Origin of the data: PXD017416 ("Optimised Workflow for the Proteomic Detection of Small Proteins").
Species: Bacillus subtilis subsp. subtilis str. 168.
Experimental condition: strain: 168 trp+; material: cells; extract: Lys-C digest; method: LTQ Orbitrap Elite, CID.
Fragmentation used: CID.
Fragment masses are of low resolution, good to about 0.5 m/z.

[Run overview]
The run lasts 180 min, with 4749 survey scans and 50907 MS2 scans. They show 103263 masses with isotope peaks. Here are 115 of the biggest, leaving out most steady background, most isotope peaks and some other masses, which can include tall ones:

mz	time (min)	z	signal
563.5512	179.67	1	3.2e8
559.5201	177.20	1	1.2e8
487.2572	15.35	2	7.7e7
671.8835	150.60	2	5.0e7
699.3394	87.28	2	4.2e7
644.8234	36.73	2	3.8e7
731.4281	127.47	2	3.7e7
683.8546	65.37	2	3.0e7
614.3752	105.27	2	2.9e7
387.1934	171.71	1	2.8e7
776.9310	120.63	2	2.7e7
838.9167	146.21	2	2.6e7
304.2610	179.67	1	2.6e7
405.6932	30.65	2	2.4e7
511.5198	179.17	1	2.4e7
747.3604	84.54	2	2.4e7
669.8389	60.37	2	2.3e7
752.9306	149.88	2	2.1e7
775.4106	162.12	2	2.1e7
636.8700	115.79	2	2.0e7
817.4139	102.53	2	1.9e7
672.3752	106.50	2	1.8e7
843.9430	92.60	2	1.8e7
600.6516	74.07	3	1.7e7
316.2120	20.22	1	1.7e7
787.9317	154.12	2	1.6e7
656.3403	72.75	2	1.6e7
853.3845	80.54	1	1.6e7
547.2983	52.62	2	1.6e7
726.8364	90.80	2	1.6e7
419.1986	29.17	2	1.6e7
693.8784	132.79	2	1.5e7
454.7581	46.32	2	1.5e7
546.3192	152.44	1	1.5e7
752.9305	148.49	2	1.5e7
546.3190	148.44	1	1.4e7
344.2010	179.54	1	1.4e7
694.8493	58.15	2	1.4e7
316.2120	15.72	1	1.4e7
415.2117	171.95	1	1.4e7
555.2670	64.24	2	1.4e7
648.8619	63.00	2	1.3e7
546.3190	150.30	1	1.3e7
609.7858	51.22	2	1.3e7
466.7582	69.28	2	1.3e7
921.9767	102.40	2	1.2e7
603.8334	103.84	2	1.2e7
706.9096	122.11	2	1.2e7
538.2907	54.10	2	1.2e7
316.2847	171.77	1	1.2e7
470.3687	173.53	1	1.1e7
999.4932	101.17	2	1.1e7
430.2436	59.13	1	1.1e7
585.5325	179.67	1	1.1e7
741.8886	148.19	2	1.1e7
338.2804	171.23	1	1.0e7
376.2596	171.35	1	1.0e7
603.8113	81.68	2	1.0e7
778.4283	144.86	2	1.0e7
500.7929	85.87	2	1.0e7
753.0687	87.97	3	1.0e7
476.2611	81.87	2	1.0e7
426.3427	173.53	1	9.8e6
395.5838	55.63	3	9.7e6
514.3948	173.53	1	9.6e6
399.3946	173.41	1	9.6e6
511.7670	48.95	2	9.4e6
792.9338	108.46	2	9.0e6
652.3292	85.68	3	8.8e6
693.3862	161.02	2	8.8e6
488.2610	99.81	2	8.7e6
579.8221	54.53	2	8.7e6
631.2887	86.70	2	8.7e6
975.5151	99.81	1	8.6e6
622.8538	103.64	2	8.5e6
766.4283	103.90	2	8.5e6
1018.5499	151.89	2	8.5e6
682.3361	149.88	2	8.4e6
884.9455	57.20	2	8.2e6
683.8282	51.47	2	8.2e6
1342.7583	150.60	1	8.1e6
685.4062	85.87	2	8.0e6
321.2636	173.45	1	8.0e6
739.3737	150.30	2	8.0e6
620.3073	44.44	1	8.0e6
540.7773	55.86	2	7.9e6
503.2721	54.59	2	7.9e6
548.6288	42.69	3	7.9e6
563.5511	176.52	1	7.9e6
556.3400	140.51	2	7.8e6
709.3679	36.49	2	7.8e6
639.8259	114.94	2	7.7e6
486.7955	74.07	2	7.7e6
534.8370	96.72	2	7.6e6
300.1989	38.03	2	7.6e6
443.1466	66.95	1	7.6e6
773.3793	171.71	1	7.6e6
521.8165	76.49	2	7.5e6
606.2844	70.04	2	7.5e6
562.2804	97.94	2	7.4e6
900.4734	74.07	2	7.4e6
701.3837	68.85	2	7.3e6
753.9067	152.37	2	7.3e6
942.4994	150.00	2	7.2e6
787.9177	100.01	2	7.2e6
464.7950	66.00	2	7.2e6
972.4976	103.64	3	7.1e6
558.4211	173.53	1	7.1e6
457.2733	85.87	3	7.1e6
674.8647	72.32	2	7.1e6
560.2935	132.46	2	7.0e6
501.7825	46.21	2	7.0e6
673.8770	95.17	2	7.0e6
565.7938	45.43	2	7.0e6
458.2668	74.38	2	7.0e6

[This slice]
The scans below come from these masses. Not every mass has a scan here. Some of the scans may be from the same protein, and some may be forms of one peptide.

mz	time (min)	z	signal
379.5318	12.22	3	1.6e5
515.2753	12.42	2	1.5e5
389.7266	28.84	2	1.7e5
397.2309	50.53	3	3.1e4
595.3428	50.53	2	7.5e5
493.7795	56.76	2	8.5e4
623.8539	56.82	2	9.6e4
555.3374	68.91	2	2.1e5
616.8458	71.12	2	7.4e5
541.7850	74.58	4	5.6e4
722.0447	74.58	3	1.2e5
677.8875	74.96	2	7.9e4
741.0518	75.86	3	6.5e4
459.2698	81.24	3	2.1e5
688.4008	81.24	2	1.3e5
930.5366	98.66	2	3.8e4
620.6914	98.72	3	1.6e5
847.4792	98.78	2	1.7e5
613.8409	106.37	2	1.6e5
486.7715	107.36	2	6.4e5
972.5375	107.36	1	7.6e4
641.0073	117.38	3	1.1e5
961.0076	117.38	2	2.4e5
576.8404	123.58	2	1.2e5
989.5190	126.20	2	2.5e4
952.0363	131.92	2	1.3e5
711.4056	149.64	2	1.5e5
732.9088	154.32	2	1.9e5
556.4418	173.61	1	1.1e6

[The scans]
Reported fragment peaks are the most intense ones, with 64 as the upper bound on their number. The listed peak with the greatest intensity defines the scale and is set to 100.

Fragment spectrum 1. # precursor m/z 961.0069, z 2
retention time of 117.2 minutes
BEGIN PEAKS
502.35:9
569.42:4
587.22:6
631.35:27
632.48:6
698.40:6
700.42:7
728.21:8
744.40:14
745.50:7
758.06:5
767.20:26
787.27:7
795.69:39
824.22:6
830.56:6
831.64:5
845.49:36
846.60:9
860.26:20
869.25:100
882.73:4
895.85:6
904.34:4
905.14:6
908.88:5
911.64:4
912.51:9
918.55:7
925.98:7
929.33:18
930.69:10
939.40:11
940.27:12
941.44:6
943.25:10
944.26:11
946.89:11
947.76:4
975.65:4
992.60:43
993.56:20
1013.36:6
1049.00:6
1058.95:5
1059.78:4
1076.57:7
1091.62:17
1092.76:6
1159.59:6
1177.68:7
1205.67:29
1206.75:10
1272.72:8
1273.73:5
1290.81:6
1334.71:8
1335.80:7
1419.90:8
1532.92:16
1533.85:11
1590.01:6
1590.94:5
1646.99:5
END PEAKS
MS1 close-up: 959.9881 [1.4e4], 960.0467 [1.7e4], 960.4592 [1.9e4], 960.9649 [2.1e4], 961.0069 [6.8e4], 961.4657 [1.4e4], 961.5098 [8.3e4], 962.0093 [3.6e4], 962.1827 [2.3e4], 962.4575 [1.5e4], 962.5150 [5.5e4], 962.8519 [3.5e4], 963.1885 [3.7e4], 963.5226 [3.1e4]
Fragment matches: 502.35 = y4, 631.35 = y5, 744.40 = y6, 845.49 = y7, 992.60 = y8, 1091.62 = y9, 1205.67 = y10, 1334.71 = y11, 1532.92 = y13, 767.20 = y13^2, 795.69 = y14^2, 869.25 = y15^2, 587.22 = b6, 830.56 = b8, 1076.57 = b10, 1177.68 = b11, 1290.81 = b12, 1419.90 = b13, 1646.99 = b15, 569.42 = b6-H2O, 698.40 = b7-H2O, 912.51 = b9-NH3, 1159.59 = b11-H2O, 1272.72 = b12-H2O, 632.48 = y5 13C, 745.50 = y6 13C, 846.60 = y7 13C, 993.56 = y8 13C, 1092.76 = y9 13C, 1206.75 = y10 13C, 1335.80 = y11 13C
ID: IAFGPTENVFTIENLQK
Confidence: 99%
From: Manganese transport system ATP-binding protein MntB (mntB, O34338)

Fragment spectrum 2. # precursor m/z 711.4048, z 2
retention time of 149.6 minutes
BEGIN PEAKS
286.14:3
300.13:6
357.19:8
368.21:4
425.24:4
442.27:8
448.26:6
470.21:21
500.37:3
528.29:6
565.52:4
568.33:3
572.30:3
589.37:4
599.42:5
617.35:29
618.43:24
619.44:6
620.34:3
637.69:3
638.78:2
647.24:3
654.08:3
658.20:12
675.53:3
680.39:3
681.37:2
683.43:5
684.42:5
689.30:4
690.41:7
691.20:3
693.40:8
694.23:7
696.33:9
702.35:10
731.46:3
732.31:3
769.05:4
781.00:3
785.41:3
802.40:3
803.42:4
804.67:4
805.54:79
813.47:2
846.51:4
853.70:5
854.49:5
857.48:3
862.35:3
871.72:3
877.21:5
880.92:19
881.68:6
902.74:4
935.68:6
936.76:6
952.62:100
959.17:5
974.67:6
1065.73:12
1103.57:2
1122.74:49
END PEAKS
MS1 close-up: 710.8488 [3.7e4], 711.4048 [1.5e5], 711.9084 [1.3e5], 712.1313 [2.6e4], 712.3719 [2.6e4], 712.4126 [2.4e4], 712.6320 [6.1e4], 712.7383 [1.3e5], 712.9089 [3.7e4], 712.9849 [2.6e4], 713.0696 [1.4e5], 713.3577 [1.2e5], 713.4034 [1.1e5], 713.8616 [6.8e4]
Fragment matches: 448.26 = y4, 805.54 = y7, 952.62 = y8, 1065.73 = y9, 1122.74 = y10, 300.13 = b3, 357.19 = b4, 470.21 = b5, 617.35 = b6, 974.67 = b9, 690.41 = y6-H2O, 599.42 = b6-H2O, 696.33 = b7-H2O, 442.27 = a5, 589.37 = a6, 702.35 = p-H2O^2
ID: DAIGLFPFITSLK
Confidence: 99%
From: Polyisoprenyl-teichoic acid--peptidoglycan teichoic acid transferase TagT (tagT, Q7WY78)

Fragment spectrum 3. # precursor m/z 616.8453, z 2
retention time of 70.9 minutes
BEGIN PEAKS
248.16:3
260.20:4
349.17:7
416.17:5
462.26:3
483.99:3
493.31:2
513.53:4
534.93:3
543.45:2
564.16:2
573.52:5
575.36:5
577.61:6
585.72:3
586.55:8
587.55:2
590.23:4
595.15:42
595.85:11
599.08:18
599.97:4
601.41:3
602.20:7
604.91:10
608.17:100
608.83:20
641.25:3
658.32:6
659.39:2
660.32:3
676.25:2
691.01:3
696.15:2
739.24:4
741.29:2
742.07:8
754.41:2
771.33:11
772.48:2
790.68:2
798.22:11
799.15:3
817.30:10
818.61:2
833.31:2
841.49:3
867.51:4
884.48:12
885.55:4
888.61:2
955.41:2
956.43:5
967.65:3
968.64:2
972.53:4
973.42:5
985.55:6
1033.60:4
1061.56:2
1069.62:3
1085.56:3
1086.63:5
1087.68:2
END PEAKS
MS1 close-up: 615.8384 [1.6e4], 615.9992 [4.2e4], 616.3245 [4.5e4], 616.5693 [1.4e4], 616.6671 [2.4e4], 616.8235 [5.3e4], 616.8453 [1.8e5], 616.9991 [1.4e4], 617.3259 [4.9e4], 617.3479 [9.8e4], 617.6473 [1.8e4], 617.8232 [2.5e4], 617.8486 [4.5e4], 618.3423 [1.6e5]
Fragment matches: 248.16 = y2, 349.17 = y3, 462.26 = y4, 575.36 = y5, 817.30 = y7, 1033.60 = y9, 416.17 = b3, 658.32 = b5, 771.33 = b6, 884.48 = b7, 985.55 = b8, 1086.63 = b9, 641.25 = b5-NH3, 754.41 = b6-NH3, 867.51 = b7-NH3, 1069.62 = b9-NH3, 608.17 = p-H2O^2, 608.83 = p-NH3^2, 659.39 = b5 13C, 772.48 = b6 13C, 885.55 = b7 13C, 1087.68 = b9 13C
ID: (+43.01)-RTDIELITTK
Confidence: 85%
From: Cytidylate kinase (cmk, P38493)

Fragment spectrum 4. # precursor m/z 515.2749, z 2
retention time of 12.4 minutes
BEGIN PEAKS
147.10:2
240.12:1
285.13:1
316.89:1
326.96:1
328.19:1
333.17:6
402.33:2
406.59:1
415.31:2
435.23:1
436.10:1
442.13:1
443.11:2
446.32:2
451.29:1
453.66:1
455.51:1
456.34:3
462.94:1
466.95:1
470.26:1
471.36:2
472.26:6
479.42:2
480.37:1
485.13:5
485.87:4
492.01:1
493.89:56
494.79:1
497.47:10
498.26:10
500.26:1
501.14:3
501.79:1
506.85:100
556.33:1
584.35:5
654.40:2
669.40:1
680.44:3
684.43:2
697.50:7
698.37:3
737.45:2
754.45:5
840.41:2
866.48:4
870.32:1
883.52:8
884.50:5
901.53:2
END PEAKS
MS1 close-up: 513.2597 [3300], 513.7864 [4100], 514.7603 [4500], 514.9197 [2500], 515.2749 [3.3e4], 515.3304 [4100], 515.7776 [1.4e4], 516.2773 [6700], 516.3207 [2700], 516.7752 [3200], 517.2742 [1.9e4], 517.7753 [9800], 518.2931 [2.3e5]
Fragment matches: 333.17 = y3, 456.34 = b3, 584.35 = b4, 697.50 = b5, 754.45 = b6, 883.52 = b7, 680.44 = b5-NH3, 737.45 = b6-NH3, 866.48 = b7-NH3, 698.37 = b5 13C, 884.50 = b7 13C
ID: (+43.01)-RQQQLGEK
Confidence: 80%
From: Cytidylate kinase (cmk, P38493), if the peptide is right

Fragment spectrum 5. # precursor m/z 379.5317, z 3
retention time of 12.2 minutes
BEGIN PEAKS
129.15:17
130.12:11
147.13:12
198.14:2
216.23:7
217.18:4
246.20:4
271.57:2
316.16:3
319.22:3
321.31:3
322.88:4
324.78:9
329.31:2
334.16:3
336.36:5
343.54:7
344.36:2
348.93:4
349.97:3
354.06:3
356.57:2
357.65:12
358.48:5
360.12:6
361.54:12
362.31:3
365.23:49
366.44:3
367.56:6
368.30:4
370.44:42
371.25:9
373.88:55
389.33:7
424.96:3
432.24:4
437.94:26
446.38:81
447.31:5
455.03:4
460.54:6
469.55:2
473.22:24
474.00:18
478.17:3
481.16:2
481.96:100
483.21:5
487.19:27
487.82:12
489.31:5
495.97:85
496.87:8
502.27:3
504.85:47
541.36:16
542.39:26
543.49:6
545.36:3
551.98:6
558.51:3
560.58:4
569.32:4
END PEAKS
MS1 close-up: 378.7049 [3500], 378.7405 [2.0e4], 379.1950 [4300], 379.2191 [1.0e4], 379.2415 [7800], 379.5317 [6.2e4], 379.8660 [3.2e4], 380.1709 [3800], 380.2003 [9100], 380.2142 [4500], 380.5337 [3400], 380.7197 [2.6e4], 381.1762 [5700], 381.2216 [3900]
Fragment matches: 147.13 = y1, 246.20 = y2, 489.31 = y4, 324.78 = b4^2, 446.38 = b6^2, 495.97 = b7^2, 129.15 = y1-H2O, 373.88 = p-H2O^3
ID: (+43.01)-RRYEENVK
Confidence: 80%
From: Cytidylate kinase (cmk, P38493), if the peptide is right

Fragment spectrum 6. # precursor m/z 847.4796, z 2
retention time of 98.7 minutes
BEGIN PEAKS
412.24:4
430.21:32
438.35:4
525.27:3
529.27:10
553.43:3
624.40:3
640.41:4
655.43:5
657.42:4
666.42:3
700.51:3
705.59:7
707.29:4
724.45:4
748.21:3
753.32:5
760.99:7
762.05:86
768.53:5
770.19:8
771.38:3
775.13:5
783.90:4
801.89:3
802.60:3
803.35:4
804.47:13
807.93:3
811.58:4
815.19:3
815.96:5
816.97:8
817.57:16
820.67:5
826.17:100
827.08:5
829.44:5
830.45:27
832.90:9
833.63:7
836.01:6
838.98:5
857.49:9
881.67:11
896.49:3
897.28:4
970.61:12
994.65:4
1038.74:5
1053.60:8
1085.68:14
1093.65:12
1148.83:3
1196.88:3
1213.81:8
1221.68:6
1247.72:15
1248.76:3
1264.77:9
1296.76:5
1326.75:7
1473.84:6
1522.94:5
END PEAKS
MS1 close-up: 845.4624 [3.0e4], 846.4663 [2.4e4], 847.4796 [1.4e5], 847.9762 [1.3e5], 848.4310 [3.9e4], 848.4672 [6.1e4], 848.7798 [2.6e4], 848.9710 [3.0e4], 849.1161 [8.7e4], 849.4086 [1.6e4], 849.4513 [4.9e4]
Fragment matches: 430.21 = y4, 529.27 = y5, 657.42 = y6, 857.49 = y8, 970.61 = y9, 1085.68 = y10, 1213.81 = y11, 1326.75 = y12, 1522.94 = y14, 762.05 = y14^2, 724.45 = b6, 1264.77 = b11, 412.24 = y4-H2O, 640.41 = y6-NH3, 1247.72 = b11-NH3, 1473.84 = b13-NH3, 1248.76 = b11-NH3 13C
ID: (+43.01)-KPVLQDISLQVPEGK
Confidence: 80%
Other candidates: K(+43.01)PVLQDISLQVPEGK (10%)
Positional isomers that this scan does not fully resolve.
From: Manganese transport system ATP-binding protein MntB (mntB, O34338)

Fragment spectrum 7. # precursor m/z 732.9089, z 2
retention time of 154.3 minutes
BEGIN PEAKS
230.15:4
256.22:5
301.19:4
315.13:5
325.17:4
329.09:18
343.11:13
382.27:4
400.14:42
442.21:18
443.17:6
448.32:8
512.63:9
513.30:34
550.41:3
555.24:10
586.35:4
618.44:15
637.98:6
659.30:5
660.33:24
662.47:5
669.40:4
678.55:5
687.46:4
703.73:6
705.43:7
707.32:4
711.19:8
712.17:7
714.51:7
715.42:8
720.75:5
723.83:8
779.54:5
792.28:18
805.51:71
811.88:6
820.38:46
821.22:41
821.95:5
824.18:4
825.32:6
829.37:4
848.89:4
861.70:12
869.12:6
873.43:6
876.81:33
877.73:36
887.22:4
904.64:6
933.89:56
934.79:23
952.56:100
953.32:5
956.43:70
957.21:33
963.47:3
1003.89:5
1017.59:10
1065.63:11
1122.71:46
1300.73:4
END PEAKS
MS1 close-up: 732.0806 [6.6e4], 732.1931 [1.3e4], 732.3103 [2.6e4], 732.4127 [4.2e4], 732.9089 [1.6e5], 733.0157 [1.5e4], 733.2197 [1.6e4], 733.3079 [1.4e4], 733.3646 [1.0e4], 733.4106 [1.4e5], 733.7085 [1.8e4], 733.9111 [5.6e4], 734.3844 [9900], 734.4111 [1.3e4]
Relative to scan 2, the neutral mass is about 43.01 Da heavier. The peaks in common include that scan's y4, y7, y8, y9 and y10. Moved by the same mass: that scan's b3 to 343.11, b4 to 400.14, b5 to 513.30, b6 to 660.33, b9 to 1017.59.
Fragment matches: 448.32 = y4, 805.51 = y7, 952.56 = y8, 1065.63 = y9, 1122.71 = y10, 618.44 = y11^2, 230.15 = b2, 343.11 = b3, 400.14 = b4, 513.30 = b5, 660.33 = b6, 1017.59 = b9, 325.17 = b3-H2O, 382.27 = b4-H2O, 1300.73 = b12-H2O, 315.13 = a3
ID: (+43.01)-DAIGLFPFITSLK
Confidence: 85%
From: Polyisoprenyl-teichoic acid--peptidoglycan teichoic acid transferase TagT (tagT, Q7WY78)

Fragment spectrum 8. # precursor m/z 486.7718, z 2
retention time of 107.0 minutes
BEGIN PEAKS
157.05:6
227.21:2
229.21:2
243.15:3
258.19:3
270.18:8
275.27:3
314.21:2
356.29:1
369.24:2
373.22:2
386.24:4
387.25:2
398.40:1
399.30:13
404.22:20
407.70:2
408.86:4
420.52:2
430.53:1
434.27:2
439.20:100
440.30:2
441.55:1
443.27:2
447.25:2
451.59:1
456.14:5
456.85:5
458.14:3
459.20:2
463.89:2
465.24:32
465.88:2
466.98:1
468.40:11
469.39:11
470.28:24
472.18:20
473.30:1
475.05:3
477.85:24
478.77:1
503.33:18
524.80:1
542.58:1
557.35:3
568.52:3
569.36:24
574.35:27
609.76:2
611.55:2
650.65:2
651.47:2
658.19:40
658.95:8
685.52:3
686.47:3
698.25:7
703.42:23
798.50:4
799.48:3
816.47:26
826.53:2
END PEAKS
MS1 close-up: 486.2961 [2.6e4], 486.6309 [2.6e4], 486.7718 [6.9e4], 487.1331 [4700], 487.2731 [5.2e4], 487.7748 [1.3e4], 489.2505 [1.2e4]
Fragment matches: 275.27 = y2, 404.22 = y3, 503.33 = y4, 574.35 = y5, 703.42 = y6, 816.47 = y7, 408.86 = y7^2, 157.05 = b1, 270.18 = b2, 399.30 = b3, 470.28 = b4, 569.36 = b5, 698.25 = b6, 826.53 = b7, 258.19 = y2-NH3, 386.24 = y3-H2O, 557.35 = y5-NH3, 685.52 = y6-H2O, 477.85 = p-H2O^2
ID: (+43.01)-ILEAVEQK
Confidence: 90%
From: Cytidylate kinase (cmk, P38493)

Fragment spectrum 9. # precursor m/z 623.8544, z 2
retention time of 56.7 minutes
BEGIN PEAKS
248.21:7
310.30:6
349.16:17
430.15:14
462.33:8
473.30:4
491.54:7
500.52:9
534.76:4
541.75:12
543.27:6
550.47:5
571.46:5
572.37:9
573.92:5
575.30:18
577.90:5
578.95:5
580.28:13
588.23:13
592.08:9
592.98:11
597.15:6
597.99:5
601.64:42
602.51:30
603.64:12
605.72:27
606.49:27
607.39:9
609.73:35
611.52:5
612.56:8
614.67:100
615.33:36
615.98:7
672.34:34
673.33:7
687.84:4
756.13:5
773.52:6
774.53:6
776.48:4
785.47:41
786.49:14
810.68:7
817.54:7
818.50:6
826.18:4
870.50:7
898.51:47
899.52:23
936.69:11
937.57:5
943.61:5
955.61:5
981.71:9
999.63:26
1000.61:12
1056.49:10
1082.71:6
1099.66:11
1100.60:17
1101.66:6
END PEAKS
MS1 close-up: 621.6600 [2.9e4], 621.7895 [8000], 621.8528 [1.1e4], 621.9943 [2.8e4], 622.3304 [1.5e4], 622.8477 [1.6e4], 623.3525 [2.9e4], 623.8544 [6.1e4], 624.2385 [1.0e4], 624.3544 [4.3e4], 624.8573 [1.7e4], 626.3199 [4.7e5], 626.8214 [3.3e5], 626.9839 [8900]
Fragment matches: 248.21 = y2, 349.16 = y3, 462.33 = y4, 575.30 = y5, 817.54 = y7, 430.15 = b3, 543.27 = b4, 672.34 = b5, 785.47 = b6, 898.51 = b7, 999.63 = b8, 500.52 = b8^2, 1100.60 = b9, 1082.71 = b9-H2O, 870.50 = a7, 614.67 = p-H2O^2, 673.33 = b5 13C, 786.49 = b6 13C, 899.52 = b7 13C, 1000.61 = b8 13C, 1101.66 = b9 13C
ID: (+57.02)-RTDIELITTK
Confidence: 45%
Other candidates: RTD(+57.02)IELITTK (10%)
Positional isomers that this scan does not fully resolve.
From: Cytidylate kinase (cmk, P38493), if the peptide is right

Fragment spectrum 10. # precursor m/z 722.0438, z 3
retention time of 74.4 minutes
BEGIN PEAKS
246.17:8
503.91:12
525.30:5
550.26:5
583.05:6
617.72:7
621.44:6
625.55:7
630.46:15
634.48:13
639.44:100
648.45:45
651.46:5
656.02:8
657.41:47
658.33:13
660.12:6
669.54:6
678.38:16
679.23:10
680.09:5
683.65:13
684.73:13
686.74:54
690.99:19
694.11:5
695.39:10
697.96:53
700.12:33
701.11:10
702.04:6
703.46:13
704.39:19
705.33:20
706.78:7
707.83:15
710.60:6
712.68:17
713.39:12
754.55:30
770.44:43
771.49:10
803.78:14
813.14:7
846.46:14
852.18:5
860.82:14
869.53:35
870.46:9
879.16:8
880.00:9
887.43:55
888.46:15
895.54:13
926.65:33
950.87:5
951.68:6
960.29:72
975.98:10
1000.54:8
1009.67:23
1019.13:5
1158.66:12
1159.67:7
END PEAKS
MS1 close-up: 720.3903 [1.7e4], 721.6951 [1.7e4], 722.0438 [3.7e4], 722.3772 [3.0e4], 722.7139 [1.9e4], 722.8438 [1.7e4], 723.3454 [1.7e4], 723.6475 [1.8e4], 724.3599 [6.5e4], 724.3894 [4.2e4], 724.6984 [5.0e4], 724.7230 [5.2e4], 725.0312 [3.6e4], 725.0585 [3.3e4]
Fragment matches: 246.17 = y2, 657.41 = y6, 770.44 = y7, 869.53 = y8, 503.91 = y9^2, 583.05 = y11^2, 639.44 = y12^2, 803.78 = y15^2, 860.82 = y16^2, 926.65 = y17^2, 975.98 = y18^2, 887.43 = b9, 1000.54 = b10, 1158.66 = b12, 648.45 = b13^2, 697.96 = b14^2, 754.55 = b15^2, 895.54 = b18^2, 960.29 = b19^2, 1009.67 = b20^2, 630.46 = y12-H2O^2, 658.33 = y6 13C, 771.49 = y7 13C, 870.46 = y8 13C, 888.46 = b9 13C, 1159.67 = b12 13C
ID: GGVVMDGRDIGTHVLPNAEVK
Confidence: 99%
From: Cytidylate kinase (cmk, P38493)

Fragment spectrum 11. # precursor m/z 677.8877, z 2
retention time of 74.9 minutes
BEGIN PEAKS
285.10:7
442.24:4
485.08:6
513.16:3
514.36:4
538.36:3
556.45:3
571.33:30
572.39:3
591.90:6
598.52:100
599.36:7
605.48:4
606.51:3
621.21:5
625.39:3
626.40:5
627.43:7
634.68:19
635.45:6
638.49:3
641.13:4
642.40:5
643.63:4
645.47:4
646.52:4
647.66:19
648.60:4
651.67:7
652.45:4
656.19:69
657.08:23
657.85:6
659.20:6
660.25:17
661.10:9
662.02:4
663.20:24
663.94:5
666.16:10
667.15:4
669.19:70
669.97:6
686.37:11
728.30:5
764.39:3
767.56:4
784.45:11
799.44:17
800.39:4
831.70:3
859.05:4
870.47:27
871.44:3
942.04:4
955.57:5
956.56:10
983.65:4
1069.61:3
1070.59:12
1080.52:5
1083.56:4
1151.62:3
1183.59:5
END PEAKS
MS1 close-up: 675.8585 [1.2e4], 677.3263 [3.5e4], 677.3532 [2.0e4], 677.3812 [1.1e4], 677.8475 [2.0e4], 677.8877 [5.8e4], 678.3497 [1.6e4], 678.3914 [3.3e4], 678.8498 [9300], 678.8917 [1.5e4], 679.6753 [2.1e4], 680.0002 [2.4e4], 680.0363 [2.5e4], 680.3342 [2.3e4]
Fragment matches: 514.36 = y6, 571.33 = y7, 686.37 = y8, 799.44 = y9, 870.47 = y10, 983.65 = y11, 1070.59 = y12, 1183.59 = y13, 285.10 = b2, 556.45 = b5, 784.45 = b7, 1080.52 = b11, 1151.62 = b12, 538.36 = b5-H2O, 669.19 = p-H2O^2, 572.39 = y7 13C, 800.39 = y9 13C, 871.44 = y10 13C
ID: K(+43.01)LSIAIDGPAAAGK
Confidence: 70%
Other candidates: (+43.01)-KLSIAIDGPAAAGK (20%)
Positional isomers that this scan does not fully resolve.
From: Cytidylate kinase (cmk, P38493)

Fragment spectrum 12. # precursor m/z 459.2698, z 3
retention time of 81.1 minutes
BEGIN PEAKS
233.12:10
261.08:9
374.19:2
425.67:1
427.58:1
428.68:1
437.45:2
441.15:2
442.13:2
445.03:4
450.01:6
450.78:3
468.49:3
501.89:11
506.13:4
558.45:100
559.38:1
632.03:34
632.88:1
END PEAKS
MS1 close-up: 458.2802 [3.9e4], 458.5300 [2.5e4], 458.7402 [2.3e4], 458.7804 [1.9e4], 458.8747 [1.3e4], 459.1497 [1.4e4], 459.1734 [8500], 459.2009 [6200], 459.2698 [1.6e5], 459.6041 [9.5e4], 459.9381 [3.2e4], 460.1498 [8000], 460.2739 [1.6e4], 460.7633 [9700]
Fragment matches: 445.03 = y8^2, 558.45 = y10^2, 632.03 = y11^2, 261.08 = b2, 233.12 = a2, 501.89 = y9^2 or b9^2
ID: IFLLASVEERAK
Confidence: 90%
From: Cytidylate kinase (cmk, P38493)

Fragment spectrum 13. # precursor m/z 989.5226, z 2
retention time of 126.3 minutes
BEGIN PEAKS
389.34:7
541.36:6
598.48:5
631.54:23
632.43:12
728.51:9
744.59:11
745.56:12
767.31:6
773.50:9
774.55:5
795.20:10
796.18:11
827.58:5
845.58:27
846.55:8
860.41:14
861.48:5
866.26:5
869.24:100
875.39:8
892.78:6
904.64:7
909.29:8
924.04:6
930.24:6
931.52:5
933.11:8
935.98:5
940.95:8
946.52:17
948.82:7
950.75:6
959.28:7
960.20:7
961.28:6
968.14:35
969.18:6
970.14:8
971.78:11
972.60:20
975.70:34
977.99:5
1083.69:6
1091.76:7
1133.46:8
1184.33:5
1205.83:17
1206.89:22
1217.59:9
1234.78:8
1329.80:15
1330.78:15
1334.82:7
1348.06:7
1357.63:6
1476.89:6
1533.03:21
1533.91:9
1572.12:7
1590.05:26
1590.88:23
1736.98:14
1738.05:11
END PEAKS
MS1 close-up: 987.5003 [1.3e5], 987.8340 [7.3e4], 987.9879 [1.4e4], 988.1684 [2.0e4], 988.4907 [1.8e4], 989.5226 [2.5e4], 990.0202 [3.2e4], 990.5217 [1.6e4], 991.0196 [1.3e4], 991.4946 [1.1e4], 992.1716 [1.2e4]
Compared with scan 1, the neutral mass is about 57.03 Da heavier. Shared peaks include that scan's y5, y6, y7, y9, y10, y11, y13 and y15^2. Moved by the same mass: that scan's b11 to 1234.78, b13 to 1476.89.
Fragment matches: 631.54 = y5, 744.59 = y6, 845.58 = y7, 1091.76 = y9, 1205.83 = y10, 1334.82 = y11, 1533.03 = y13, 1590.05 = y14, 1736.98 = y15, 869.24 = y15^2, 904.64 = y16^2, 389.34 = b3, 773.50 = b7, 1234.78 = b11, 1476.89 = b13, 827.58 = y7-H2O, 975.70 = y8-NH3, 1329.80 = b12-H2O, 1330.78 = b12-NH3, 745.56 = a7, 632.43 = y5 13C, 774.55 = b7 13C, 846.55 = y7 13C, 1533.91 = y13 13C, 1738.05 = y15 13C
ID: (+57.02)-IAFGPTENVFTIENLQK
Confidence: 70%
From: Manganese transport system ATP-binding protein MntB (mntB, O34338), if the peptide is right

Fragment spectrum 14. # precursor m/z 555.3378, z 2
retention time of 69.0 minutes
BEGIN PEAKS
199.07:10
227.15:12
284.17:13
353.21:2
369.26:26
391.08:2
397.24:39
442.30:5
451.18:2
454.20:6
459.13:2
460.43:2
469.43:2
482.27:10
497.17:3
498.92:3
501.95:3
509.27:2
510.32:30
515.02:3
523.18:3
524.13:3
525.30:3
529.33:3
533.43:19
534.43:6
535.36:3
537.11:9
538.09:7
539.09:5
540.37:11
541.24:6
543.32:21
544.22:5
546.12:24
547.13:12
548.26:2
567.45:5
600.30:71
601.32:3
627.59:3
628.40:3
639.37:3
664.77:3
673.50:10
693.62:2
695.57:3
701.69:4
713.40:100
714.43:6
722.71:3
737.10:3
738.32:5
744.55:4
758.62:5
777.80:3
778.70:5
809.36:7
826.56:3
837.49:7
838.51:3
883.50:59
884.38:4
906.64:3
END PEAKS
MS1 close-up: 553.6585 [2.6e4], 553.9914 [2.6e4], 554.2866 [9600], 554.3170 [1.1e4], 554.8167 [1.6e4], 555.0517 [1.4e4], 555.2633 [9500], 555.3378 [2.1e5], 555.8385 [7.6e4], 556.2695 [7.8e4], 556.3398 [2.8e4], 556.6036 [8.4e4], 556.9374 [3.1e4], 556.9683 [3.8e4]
Fragment matches: 543.32 = y6, 600.30 = y7, 713.40 = y8, 883.50 = y10, 227.15 = b2, 284.17 = b3, 397.24 = b4, 510.32 = b5, 567.45 = b6, 906.64 = b10, 525.30 = y6-H2O, 199.07 = a2, 369.26 = a4, 482.27 = a5, 546.12 = p-H2O^2, 544.22 = y6 13C, 601.32 = y7 13C, 714.43 = y8 13C, 884.38 = y10 13C
ID: LIGIIGPNGAGK
Confidence: 99%
From: Manganese transport system ATP-binding protein MntB (mntB, O34338)

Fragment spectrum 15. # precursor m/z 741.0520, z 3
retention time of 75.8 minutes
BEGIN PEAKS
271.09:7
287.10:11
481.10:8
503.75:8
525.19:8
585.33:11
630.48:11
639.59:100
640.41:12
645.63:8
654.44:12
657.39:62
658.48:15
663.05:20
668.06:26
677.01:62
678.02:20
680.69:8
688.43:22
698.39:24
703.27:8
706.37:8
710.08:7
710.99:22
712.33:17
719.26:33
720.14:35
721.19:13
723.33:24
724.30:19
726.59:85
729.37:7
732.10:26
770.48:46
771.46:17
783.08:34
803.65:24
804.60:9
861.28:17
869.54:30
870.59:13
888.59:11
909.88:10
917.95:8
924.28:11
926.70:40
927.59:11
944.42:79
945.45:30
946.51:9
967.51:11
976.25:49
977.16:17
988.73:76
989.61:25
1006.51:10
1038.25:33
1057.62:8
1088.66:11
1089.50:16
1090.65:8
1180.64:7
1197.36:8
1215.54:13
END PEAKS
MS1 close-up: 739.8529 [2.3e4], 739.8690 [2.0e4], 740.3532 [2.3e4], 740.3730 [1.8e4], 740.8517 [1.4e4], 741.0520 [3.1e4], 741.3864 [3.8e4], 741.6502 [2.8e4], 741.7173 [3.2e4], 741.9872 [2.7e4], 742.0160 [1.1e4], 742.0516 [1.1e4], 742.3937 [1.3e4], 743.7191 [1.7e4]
Compared with scan 10, this peptide measures about 57.02 Da heavier. Recurring here: scan 10's y6, y7, y8, y12^2, y15^2, y16^2, y17^2 and y18^2. Moved by the same mass, divided by the ion's charge: scan 10's b9 to 944.42, b10 to 1057.62, b12 to 1215.54, b13^2 to 677.01, b14^2 to 726.59.
Fragment matches: 657.39 = y6, 770.48 = y7, 869.54 = y8, 1006.51 = y9, 639.59 = y12^2, 803.65 = y15^2, 861.28 = y16^2, 926.70 = y17^2, 976.25 = y18^2, 703.27 = y20^3, 271.09 = b3, 944.42 = b9, 1057.62 = b10, 1215.54 = b12, 677.01 = b13^2, 726.59 = b14^2, 783.08 = b15^2, 888.59 = b17^2, 924.28 = b18^2, 988.73 = b19^2, 1038.25 = b20^2, 668.06 = b13-H2O^2, 658.48 = y6 13C, 771.46 = y7 13C, 870.59 = y8 13C, 945.45 = b9 13C
ID: (+57.02)-GGVVMDGRDIGTHVLPNAEVK
Confidence: 60%
From: Cytidylate kinase (cmk, P38493), if the peptide is right

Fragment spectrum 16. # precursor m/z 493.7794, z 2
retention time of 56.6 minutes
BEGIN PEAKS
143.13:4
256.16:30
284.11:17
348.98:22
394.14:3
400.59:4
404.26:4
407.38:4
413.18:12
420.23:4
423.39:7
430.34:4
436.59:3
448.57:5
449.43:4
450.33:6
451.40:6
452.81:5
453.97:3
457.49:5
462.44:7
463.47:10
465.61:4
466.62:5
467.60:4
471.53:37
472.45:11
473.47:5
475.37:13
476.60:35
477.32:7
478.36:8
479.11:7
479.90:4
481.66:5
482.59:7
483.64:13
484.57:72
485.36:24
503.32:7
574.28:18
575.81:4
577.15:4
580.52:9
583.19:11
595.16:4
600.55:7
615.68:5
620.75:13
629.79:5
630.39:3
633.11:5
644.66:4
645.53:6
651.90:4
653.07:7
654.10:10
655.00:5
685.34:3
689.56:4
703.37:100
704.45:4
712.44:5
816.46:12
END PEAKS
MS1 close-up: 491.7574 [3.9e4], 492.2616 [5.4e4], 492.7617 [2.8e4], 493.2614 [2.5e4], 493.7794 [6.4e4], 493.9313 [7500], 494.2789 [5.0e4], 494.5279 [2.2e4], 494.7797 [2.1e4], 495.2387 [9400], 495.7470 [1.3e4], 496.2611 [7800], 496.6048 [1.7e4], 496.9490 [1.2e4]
Against scan 8, the neutral mass is about 14.02 Da heavier. The peaks in common include that scan's y3, y4, y5, y6 and y7. Shifted by that mass: scan 8's b2 to 284.11, b3 to 413.18, b5 to 583.19, b6 to 712.44.
Fragment matches: 404.26 = y3, 503.32 = y4, 574.28 = y5, 703.37 = y6, 816.46 = y7, 284.11 = b2, 413.18 = b3, 583.19 = b5, 712.44 = b6, 685.34 = y6-H2O, 143.13 = a1, 256.16 = a2, 484.57 = p-H2O^2, 704.45 = y6 13C
ID: (+57.02)-ILEAVEQK
Confidence: 90%
From: Cytidylate kinase (cmk, P38493)

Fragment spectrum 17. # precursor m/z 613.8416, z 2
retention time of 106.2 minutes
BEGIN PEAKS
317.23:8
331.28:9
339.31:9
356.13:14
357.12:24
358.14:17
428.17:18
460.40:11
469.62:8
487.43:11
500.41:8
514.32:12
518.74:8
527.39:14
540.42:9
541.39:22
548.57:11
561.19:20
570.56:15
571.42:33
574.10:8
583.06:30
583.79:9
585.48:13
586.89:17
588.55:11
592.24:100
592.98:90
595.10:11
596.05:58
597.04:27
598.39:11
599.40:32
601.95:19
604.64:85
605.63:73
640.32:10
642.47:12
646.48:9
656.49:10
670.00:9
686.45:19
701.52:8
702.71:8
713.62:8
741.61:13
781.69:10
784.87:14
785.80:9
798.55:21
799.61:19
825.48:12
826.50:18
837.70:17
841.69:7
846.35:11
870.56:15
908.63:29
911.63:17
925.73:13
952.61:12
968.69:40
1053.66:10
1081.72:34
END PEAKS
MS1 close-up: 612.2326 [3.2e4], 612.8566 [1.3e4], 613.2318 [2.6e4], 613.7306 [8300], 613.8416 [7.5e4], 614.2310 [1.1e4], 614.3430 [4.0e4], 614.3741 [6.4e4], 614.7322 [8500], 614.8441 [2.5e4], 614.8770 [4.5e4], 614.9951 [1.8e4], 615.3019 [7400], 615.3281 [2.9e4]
Fragment matches: 514.32 = y6, 571.42 = y7, 686.45 = y8, 870.56 = y10, 357.12 = b3, 428.17 = b4, 541.39 = b5, 656.49 = b6, 713.62 = b7, 952.61 = b10, 1053.66 = y12-NH3, 339.31 = b3-H2O, 604.64 = p-H2O^2
ID: (+43.01)-LSIAIDGPAAAGK
Confidence: 85%
From: Cytidylate kinase (cmk, P38493)

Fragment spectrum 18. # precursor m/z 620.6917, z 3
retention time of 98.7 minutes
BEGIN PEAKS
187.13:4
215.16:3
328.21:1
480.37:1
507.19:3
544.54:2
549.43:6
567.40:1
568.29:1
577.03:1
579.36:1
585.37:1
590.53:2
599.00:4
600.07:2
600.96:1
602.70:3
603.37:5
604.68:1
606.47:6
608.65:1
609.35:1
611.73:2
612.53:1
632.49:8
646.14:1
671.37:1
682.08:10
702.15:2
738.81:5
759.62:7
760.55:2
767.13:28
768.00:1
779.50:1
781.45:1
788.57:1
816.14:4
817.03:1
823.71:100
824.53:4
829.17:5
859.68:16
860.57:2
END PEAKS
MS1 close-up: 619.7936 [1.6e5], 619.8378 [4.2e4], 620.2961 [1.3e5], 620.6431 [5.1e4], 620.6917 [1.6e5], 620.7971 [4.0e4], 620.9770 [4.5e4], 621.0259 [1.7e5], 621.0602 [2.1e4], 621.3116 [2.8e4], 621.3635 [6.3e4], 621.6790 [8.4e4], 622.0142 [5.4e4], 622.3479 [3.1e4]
Fragment matches: 632.49 = y12^2, 767.13 = y15^2, 823.71 = y16^2, 215.16 = b2, 829.17 = b16^2, 682.08 = y13^2 or b14-H2O^2
ID: TILGLVPRASGDISIYGK
Confidence: 99%
From: Manganese transport system ATP-binding protein MntB (mntB, O34338)

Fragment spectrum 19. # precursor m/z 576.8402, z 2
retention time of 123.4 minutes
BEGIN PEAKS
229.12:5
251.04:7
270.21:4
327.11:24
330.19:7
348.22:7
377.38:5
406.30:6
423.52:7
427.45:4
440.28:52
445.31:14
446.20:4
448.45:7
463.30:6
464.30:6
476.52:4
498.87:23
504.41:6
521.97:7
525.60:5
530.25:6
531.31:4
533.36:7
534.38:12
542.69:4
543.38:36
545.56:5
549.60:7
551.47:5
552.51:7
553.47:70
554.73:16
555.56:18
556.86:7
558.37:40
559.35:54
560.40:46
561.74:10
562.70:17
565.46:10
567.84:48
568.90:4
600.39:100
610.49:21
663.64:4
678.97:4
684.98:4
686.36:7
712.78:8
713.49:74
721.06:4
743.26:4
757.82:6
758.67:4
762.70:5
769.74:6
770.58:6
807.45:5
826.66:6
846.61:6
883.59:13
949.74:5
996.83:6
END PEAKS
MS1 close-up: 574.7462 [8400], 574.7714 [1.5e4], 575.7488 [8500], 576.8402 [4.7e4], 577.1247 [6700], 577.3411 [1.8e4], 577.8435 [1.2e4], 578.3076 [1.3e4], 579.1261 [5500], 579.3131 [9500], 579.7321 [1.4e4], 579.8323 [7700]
Relative to scan 14, this peptide measures about 43.00 Da heavier. Shared peaks include that scan's y6, y7, y8 and y10. Moved by the same mass: that scan's b2 to 270.21, b3 to 327.11, b4 to 440.28, b5 to 553.47, b6 to 610.49.
Fragment matches: 543.38 = y6, 600.39 = y7, 713.49 = y8, 883.59 = y10, 498.87 = y11^2, 270.21 = b2, 327.11 = b3, 440.28 = b4, 553.47 = b5, 610.49 = b6, 949.74 = b10, 567.84 = p-H2O^2
ID: (+43.01)-LIGIIGPNGAGK
Confidence: 90%
From: Manganese transport system ATP-binding protein MntB (mntB, O34338)

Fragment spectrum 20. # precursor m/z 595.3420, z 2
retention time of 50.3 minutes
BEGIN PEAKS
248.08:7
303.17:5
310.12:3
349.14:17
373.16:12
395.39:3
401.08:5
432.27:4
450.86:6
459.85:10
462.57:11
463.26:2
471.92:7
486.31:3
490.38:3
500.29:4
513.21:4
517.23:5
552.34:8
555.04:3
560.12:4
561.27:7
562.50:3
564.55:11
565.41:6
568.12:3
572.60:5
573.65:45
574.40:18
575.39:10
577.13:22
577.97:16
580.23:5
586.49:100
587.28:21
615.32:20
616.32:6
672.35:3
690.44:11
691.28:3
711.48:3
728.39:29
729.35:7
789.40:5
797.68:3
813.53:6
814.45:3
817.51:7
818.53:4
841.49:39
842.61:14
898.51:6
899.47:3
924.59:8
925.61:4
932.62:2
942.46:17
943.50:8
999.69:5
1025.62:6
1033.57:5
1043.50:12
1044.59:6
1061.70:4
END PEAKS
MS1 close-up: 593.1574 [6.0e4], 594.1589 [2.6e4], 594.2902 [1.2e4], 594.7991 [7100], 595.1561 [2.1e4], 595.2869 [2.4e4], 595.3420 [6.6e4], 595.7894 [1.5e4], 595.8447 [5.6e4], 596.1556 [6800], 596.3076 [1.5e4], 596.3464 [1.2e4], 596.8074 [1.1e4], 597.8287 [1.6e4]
Relative to scan 3, this peptide measures about 43.01 Da lighter. Recurring here: scan 3's y2, y3, y5, y7 and y9. Shifted by that mass: that scan's b3 to 373.16, b5 to 615.32, b6 to 728.39, b7 to 841.49, b8 to 942.46.
Fragment matches: 248.08 = y2, 349.14 = y3, 575.39 = y5, 817.51 = y7, 932.62 = y8, 1033.57 = y9, 373.16 = b3, 486.31 = b4, 615.32 = b5, 728.39 = b6, 841.49 = b7, 942.46 = b8, 1043.50 = b9, 924.59 = b8-H2O, 1025.62 = b9-H2O, 813.53 = a7, 586.49 = p-H2O^2, 616.32 = b5 13C, 729.35 = b6 13C, 818.53 = y7 13C, 842.61 = b7 13C, 943.50 = b8 13C, 1044.59 = b9 13C
ID: RTDIELITTK
Confidence: 99%
From: Cytidylate kinase (cmk, P38493)

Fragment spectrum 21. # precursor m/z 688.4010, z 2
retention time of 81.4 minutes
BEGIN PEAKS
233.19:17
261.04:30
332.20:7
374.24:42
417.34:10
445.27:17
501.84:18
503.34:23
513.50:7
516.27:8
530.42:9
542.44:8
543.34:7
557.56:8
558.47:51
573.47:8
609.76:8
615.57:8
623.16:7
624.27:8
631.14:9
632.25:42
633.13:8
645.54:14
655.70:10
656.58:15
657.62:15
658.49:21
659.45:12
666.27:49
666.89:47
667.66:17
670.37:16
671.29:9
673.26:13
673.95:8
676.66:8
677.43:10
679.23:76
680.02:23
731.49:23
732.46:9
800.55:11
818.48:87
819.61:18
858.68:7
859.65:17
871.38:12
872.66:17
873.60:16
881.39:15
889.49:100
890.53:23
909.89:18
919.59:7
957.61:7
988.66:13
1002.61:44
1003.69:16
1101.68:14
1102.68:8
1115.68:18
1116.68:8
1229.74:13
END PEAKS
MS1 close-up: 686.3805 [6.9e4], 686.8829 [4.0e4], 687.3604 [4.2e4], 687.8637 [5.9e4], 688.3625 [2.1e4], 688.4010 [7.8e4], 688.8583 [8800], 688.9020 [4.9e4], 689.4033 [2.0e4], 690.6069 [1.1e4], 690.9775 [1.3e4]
Fragment matches: 503.34 = y4, 632.25 = y5, 731.49 = y6, 818.48 = y7, 889.49 = y8, 445.27 = y8^2, 1002.61 = y9, 501.84 = y9^2, 1115.68 = y10, 261.04 = b2, 645.54 = b6, 1229.74 = b11, 615.57 = b11^2, 233.19 = a2, 530.42 = a5, 374.24 = y3 or b3, 558.47 = b5 or y10^2, 679.23 = p-H2O^2, 633.13 = y5 13C, 732.46 = y6 13C, 819.61 = y7 13C, 890.53 = y8 13C, 1003.69 = y9 13C, 1116.68 = y10 13C
ID: IFLLASVEERAK
Confidence: 99%
From: Cytidylate kinase (cmk, P38493)

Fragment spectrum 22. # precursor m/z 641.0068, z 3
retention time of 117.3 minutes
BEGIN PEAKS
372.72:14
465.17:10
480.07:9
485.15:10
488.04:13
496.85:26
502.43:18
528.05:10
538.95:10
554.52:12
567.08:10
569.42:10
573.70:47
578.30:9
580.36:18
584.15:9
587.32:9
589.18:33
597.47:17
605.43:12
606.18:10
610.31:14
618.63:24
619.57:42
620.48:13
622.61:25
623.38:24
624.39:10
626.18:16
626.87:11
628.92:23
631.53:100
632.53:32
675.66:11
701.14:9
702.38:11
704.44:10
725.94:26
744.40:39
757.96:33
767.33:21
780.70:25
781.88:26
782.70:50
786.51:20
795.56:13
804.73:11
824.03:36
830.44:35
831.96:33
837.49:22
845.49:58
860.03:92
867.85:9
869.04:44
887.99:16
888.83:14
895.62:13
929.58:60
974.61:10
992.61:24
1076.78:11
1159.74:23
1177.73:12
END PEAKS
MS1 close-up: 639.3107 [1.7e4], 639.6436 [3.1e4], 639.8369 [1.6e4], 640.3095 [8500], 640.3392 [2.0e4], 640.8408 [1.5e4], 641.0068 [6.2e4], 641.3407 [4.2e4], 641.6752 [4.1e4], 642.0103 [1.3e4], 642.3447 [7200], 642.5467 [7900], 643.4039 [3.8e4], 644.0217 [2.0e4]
The same neutral mass as scan 1, in a different charge state and at about the same time. The peaks in common include scan 1's b11, y4, y5, y6, y7, y8, y14^2 and y15^2.
Fragment matches: 502.43 = y4, 631.53 = y5, 744.40 = y6, 372.72 = y6^2, 845.49 = y7, 992.61 = y8, 496.85 = y8^2, 795.56 = y14^2, 869.04 = y15^2, 587.32 = b6, 830.44 = b8, 929.58 = b9, 538.95 = b10^2, 1177.73 = b11, 589.18 = b11^2, 824.03 = b15^2, 887.99 = b16^2, 580.36 = b11-H2O^2, 767.33 = b14^2 or y13^2, 632.53 = y5 13C
ID: IAFGPTENVFTIENLQK
Confidence: 99%
From: Manganese transport system ATP-binding protein MntB (mntB, O34338)

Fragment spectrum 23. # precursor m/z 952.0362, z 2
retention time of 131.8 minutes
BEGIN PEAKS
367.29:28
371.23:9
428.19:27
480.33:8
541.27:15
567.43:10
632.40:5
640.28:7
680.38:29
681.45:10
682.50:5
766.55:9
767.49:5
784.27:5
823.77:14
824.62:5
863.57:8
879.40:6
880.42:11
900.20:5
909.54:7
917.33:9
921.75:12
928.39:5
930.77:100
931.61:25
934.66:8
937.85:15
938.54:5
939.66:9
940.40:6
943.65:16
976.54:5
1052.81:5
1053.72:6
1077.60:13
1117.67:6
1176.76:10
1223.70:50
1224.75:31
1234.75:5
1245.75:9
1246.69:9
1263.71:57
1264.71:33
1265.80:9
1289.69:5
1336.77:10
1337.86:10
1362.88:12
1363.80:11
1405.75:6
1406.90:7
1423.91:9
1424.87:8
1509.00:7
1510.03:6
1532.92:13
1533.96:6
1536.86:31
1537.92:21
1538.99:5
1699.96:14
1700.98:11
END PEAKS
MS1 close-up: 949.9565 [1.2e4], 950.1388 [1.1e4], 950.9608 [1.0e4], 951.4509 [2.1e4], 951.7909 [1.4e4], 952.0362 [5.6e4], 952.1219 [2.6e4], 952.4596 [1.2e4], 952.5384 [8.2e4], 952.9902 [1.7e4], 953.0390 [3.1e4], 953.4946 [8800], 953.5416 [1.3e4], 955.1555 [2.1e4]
Fragment matches: 367.29 = y3, 480.33 = y4, 567.43 = y5, 680.38 = y6, 939.66 = y9, 1263.71 = y12, 632.40 = y12^2, 1362.88 = y13, 1532.92 = y15, 823.77 = y16^2, 371.23 = b3, 428.19 = b4, 541.27 = b5, 640.28 = b6, 1223.70 = b12, 1336.77 = b13, 1423.91 = b14, 1536.86 = b15, 1699.96 = b16, 1245.75 = y12-H2O, 1405.75 = b14-H2O, 1406.90 = b14-NH3, 681.45 = y6 13C, 1224.75 = b12 13C, 1264.71 = y12 13C, 1337.86 = b13 13C, 1363.80 = y13 13C, 1424.87 = b14 13C, 1533.96 = y15 13C, 1537.92 = b15 13C, 1700.98 = b16 13C
ID: (+43.01)-TILGLVPRASGDISIYGK
Confidence: 90%
From: Manganese transport system ATP-binding protein MntB (mntB, O34338)

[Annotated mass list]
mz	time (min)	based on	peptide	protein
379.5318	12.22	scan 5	(+43.01)-RRYEENVK (uncertain)	cmk, if the peptide is right
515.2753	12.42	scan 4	(+43.01)-RQQQLGEK (uncertain)	cmk, if the peptide is right
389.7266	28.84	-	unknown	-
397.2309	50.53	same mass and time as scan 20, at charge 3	RTDIELITTK	cmk
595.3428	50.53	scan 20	RTDIELITTK	cmk
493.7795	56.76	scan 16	(+57.02)-ILEAVEQK	cmk
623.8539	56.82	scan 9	(+57.02)-RTDIELITTK (only a guess)	cmk, if the peptide is right
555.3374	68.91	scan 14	LIGIIGPNGAGK	mntB
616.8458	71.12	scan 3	(+43.01)-RTDIELITTK	cmk
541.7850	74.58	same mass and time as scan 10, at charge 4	GGVVMDGRDIGTHVLPNAEVK	cmk
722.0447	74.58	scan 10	GGVVMDGRDIGTHVLPNAEVK	cmk
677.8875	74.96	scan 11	K(+43.01)LSIAIDGPAAAGK (site uncertain)	cmk
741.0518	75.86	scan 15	(+57.02)-GGVVMDGRDIGTHVLPNAEVK (uncertain)	cmk, if the peptide is right
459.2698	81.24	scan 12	IFLLASVEERAK	cmk
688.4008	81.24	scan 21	IFLLASVEERAK	cmk
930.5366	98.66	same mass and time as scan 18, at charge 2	TILGLVPRASGDISIYGK	mntB
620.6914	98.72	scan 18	TILGLVPRASGDISIYGK	mntB
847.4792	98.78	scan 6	(+43.01)-KPVLQDISLQVPEGK (site uncertain)	mntB
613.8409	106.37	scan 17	(+43.01)-LSIAIDGPAAAGK	cmk
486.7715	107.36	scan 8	(+43.01)-ILEAVEQK	cmk
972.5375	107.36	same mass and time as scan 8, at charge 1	(+43.01)-ILEAVEQK	cmk
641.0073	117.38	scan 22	IAFGPTENVFTIENLQK	mntB
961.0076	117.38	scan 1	IAFGPTENVFTIENLQK	mntB
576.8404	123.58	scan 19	(+43.01)-LIGIIGPNGAGK	mntB
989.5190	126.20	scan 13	(+57.02)-IAFGPTENVFTIENLQK (uncertain)	mntB, if the peptide is right
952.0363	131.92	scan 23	(+43.01)-TILGLVPRASGDISIYGK	mntB
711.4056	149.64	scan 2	DAIGLFPFITSLK	tagT
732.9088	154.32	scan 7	(+43.01)-DAIGLFPFITSLK	tagT
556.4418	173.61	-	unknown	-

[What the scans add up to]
- Scans 1, 6, 14, 18, 19, 22 and 23: 4 peptides of Manganese transport system ATP-binding protein MntB (mntB, O34338). These scans cover residues 16-42, 48-65 and 214-230 of its 250 residues. Scan 13 may belong here too.
- Scans 3, 8, 10, 11, 12, 16, 17, 20 and 21: 6 peptides of Cytidylate kinase (cmk, P38493). These scans cover residues 4-17, 65-74, 123-155 and 215-222 of its 224 residues. Scans 4, 5, 9 and 15 may belong here too.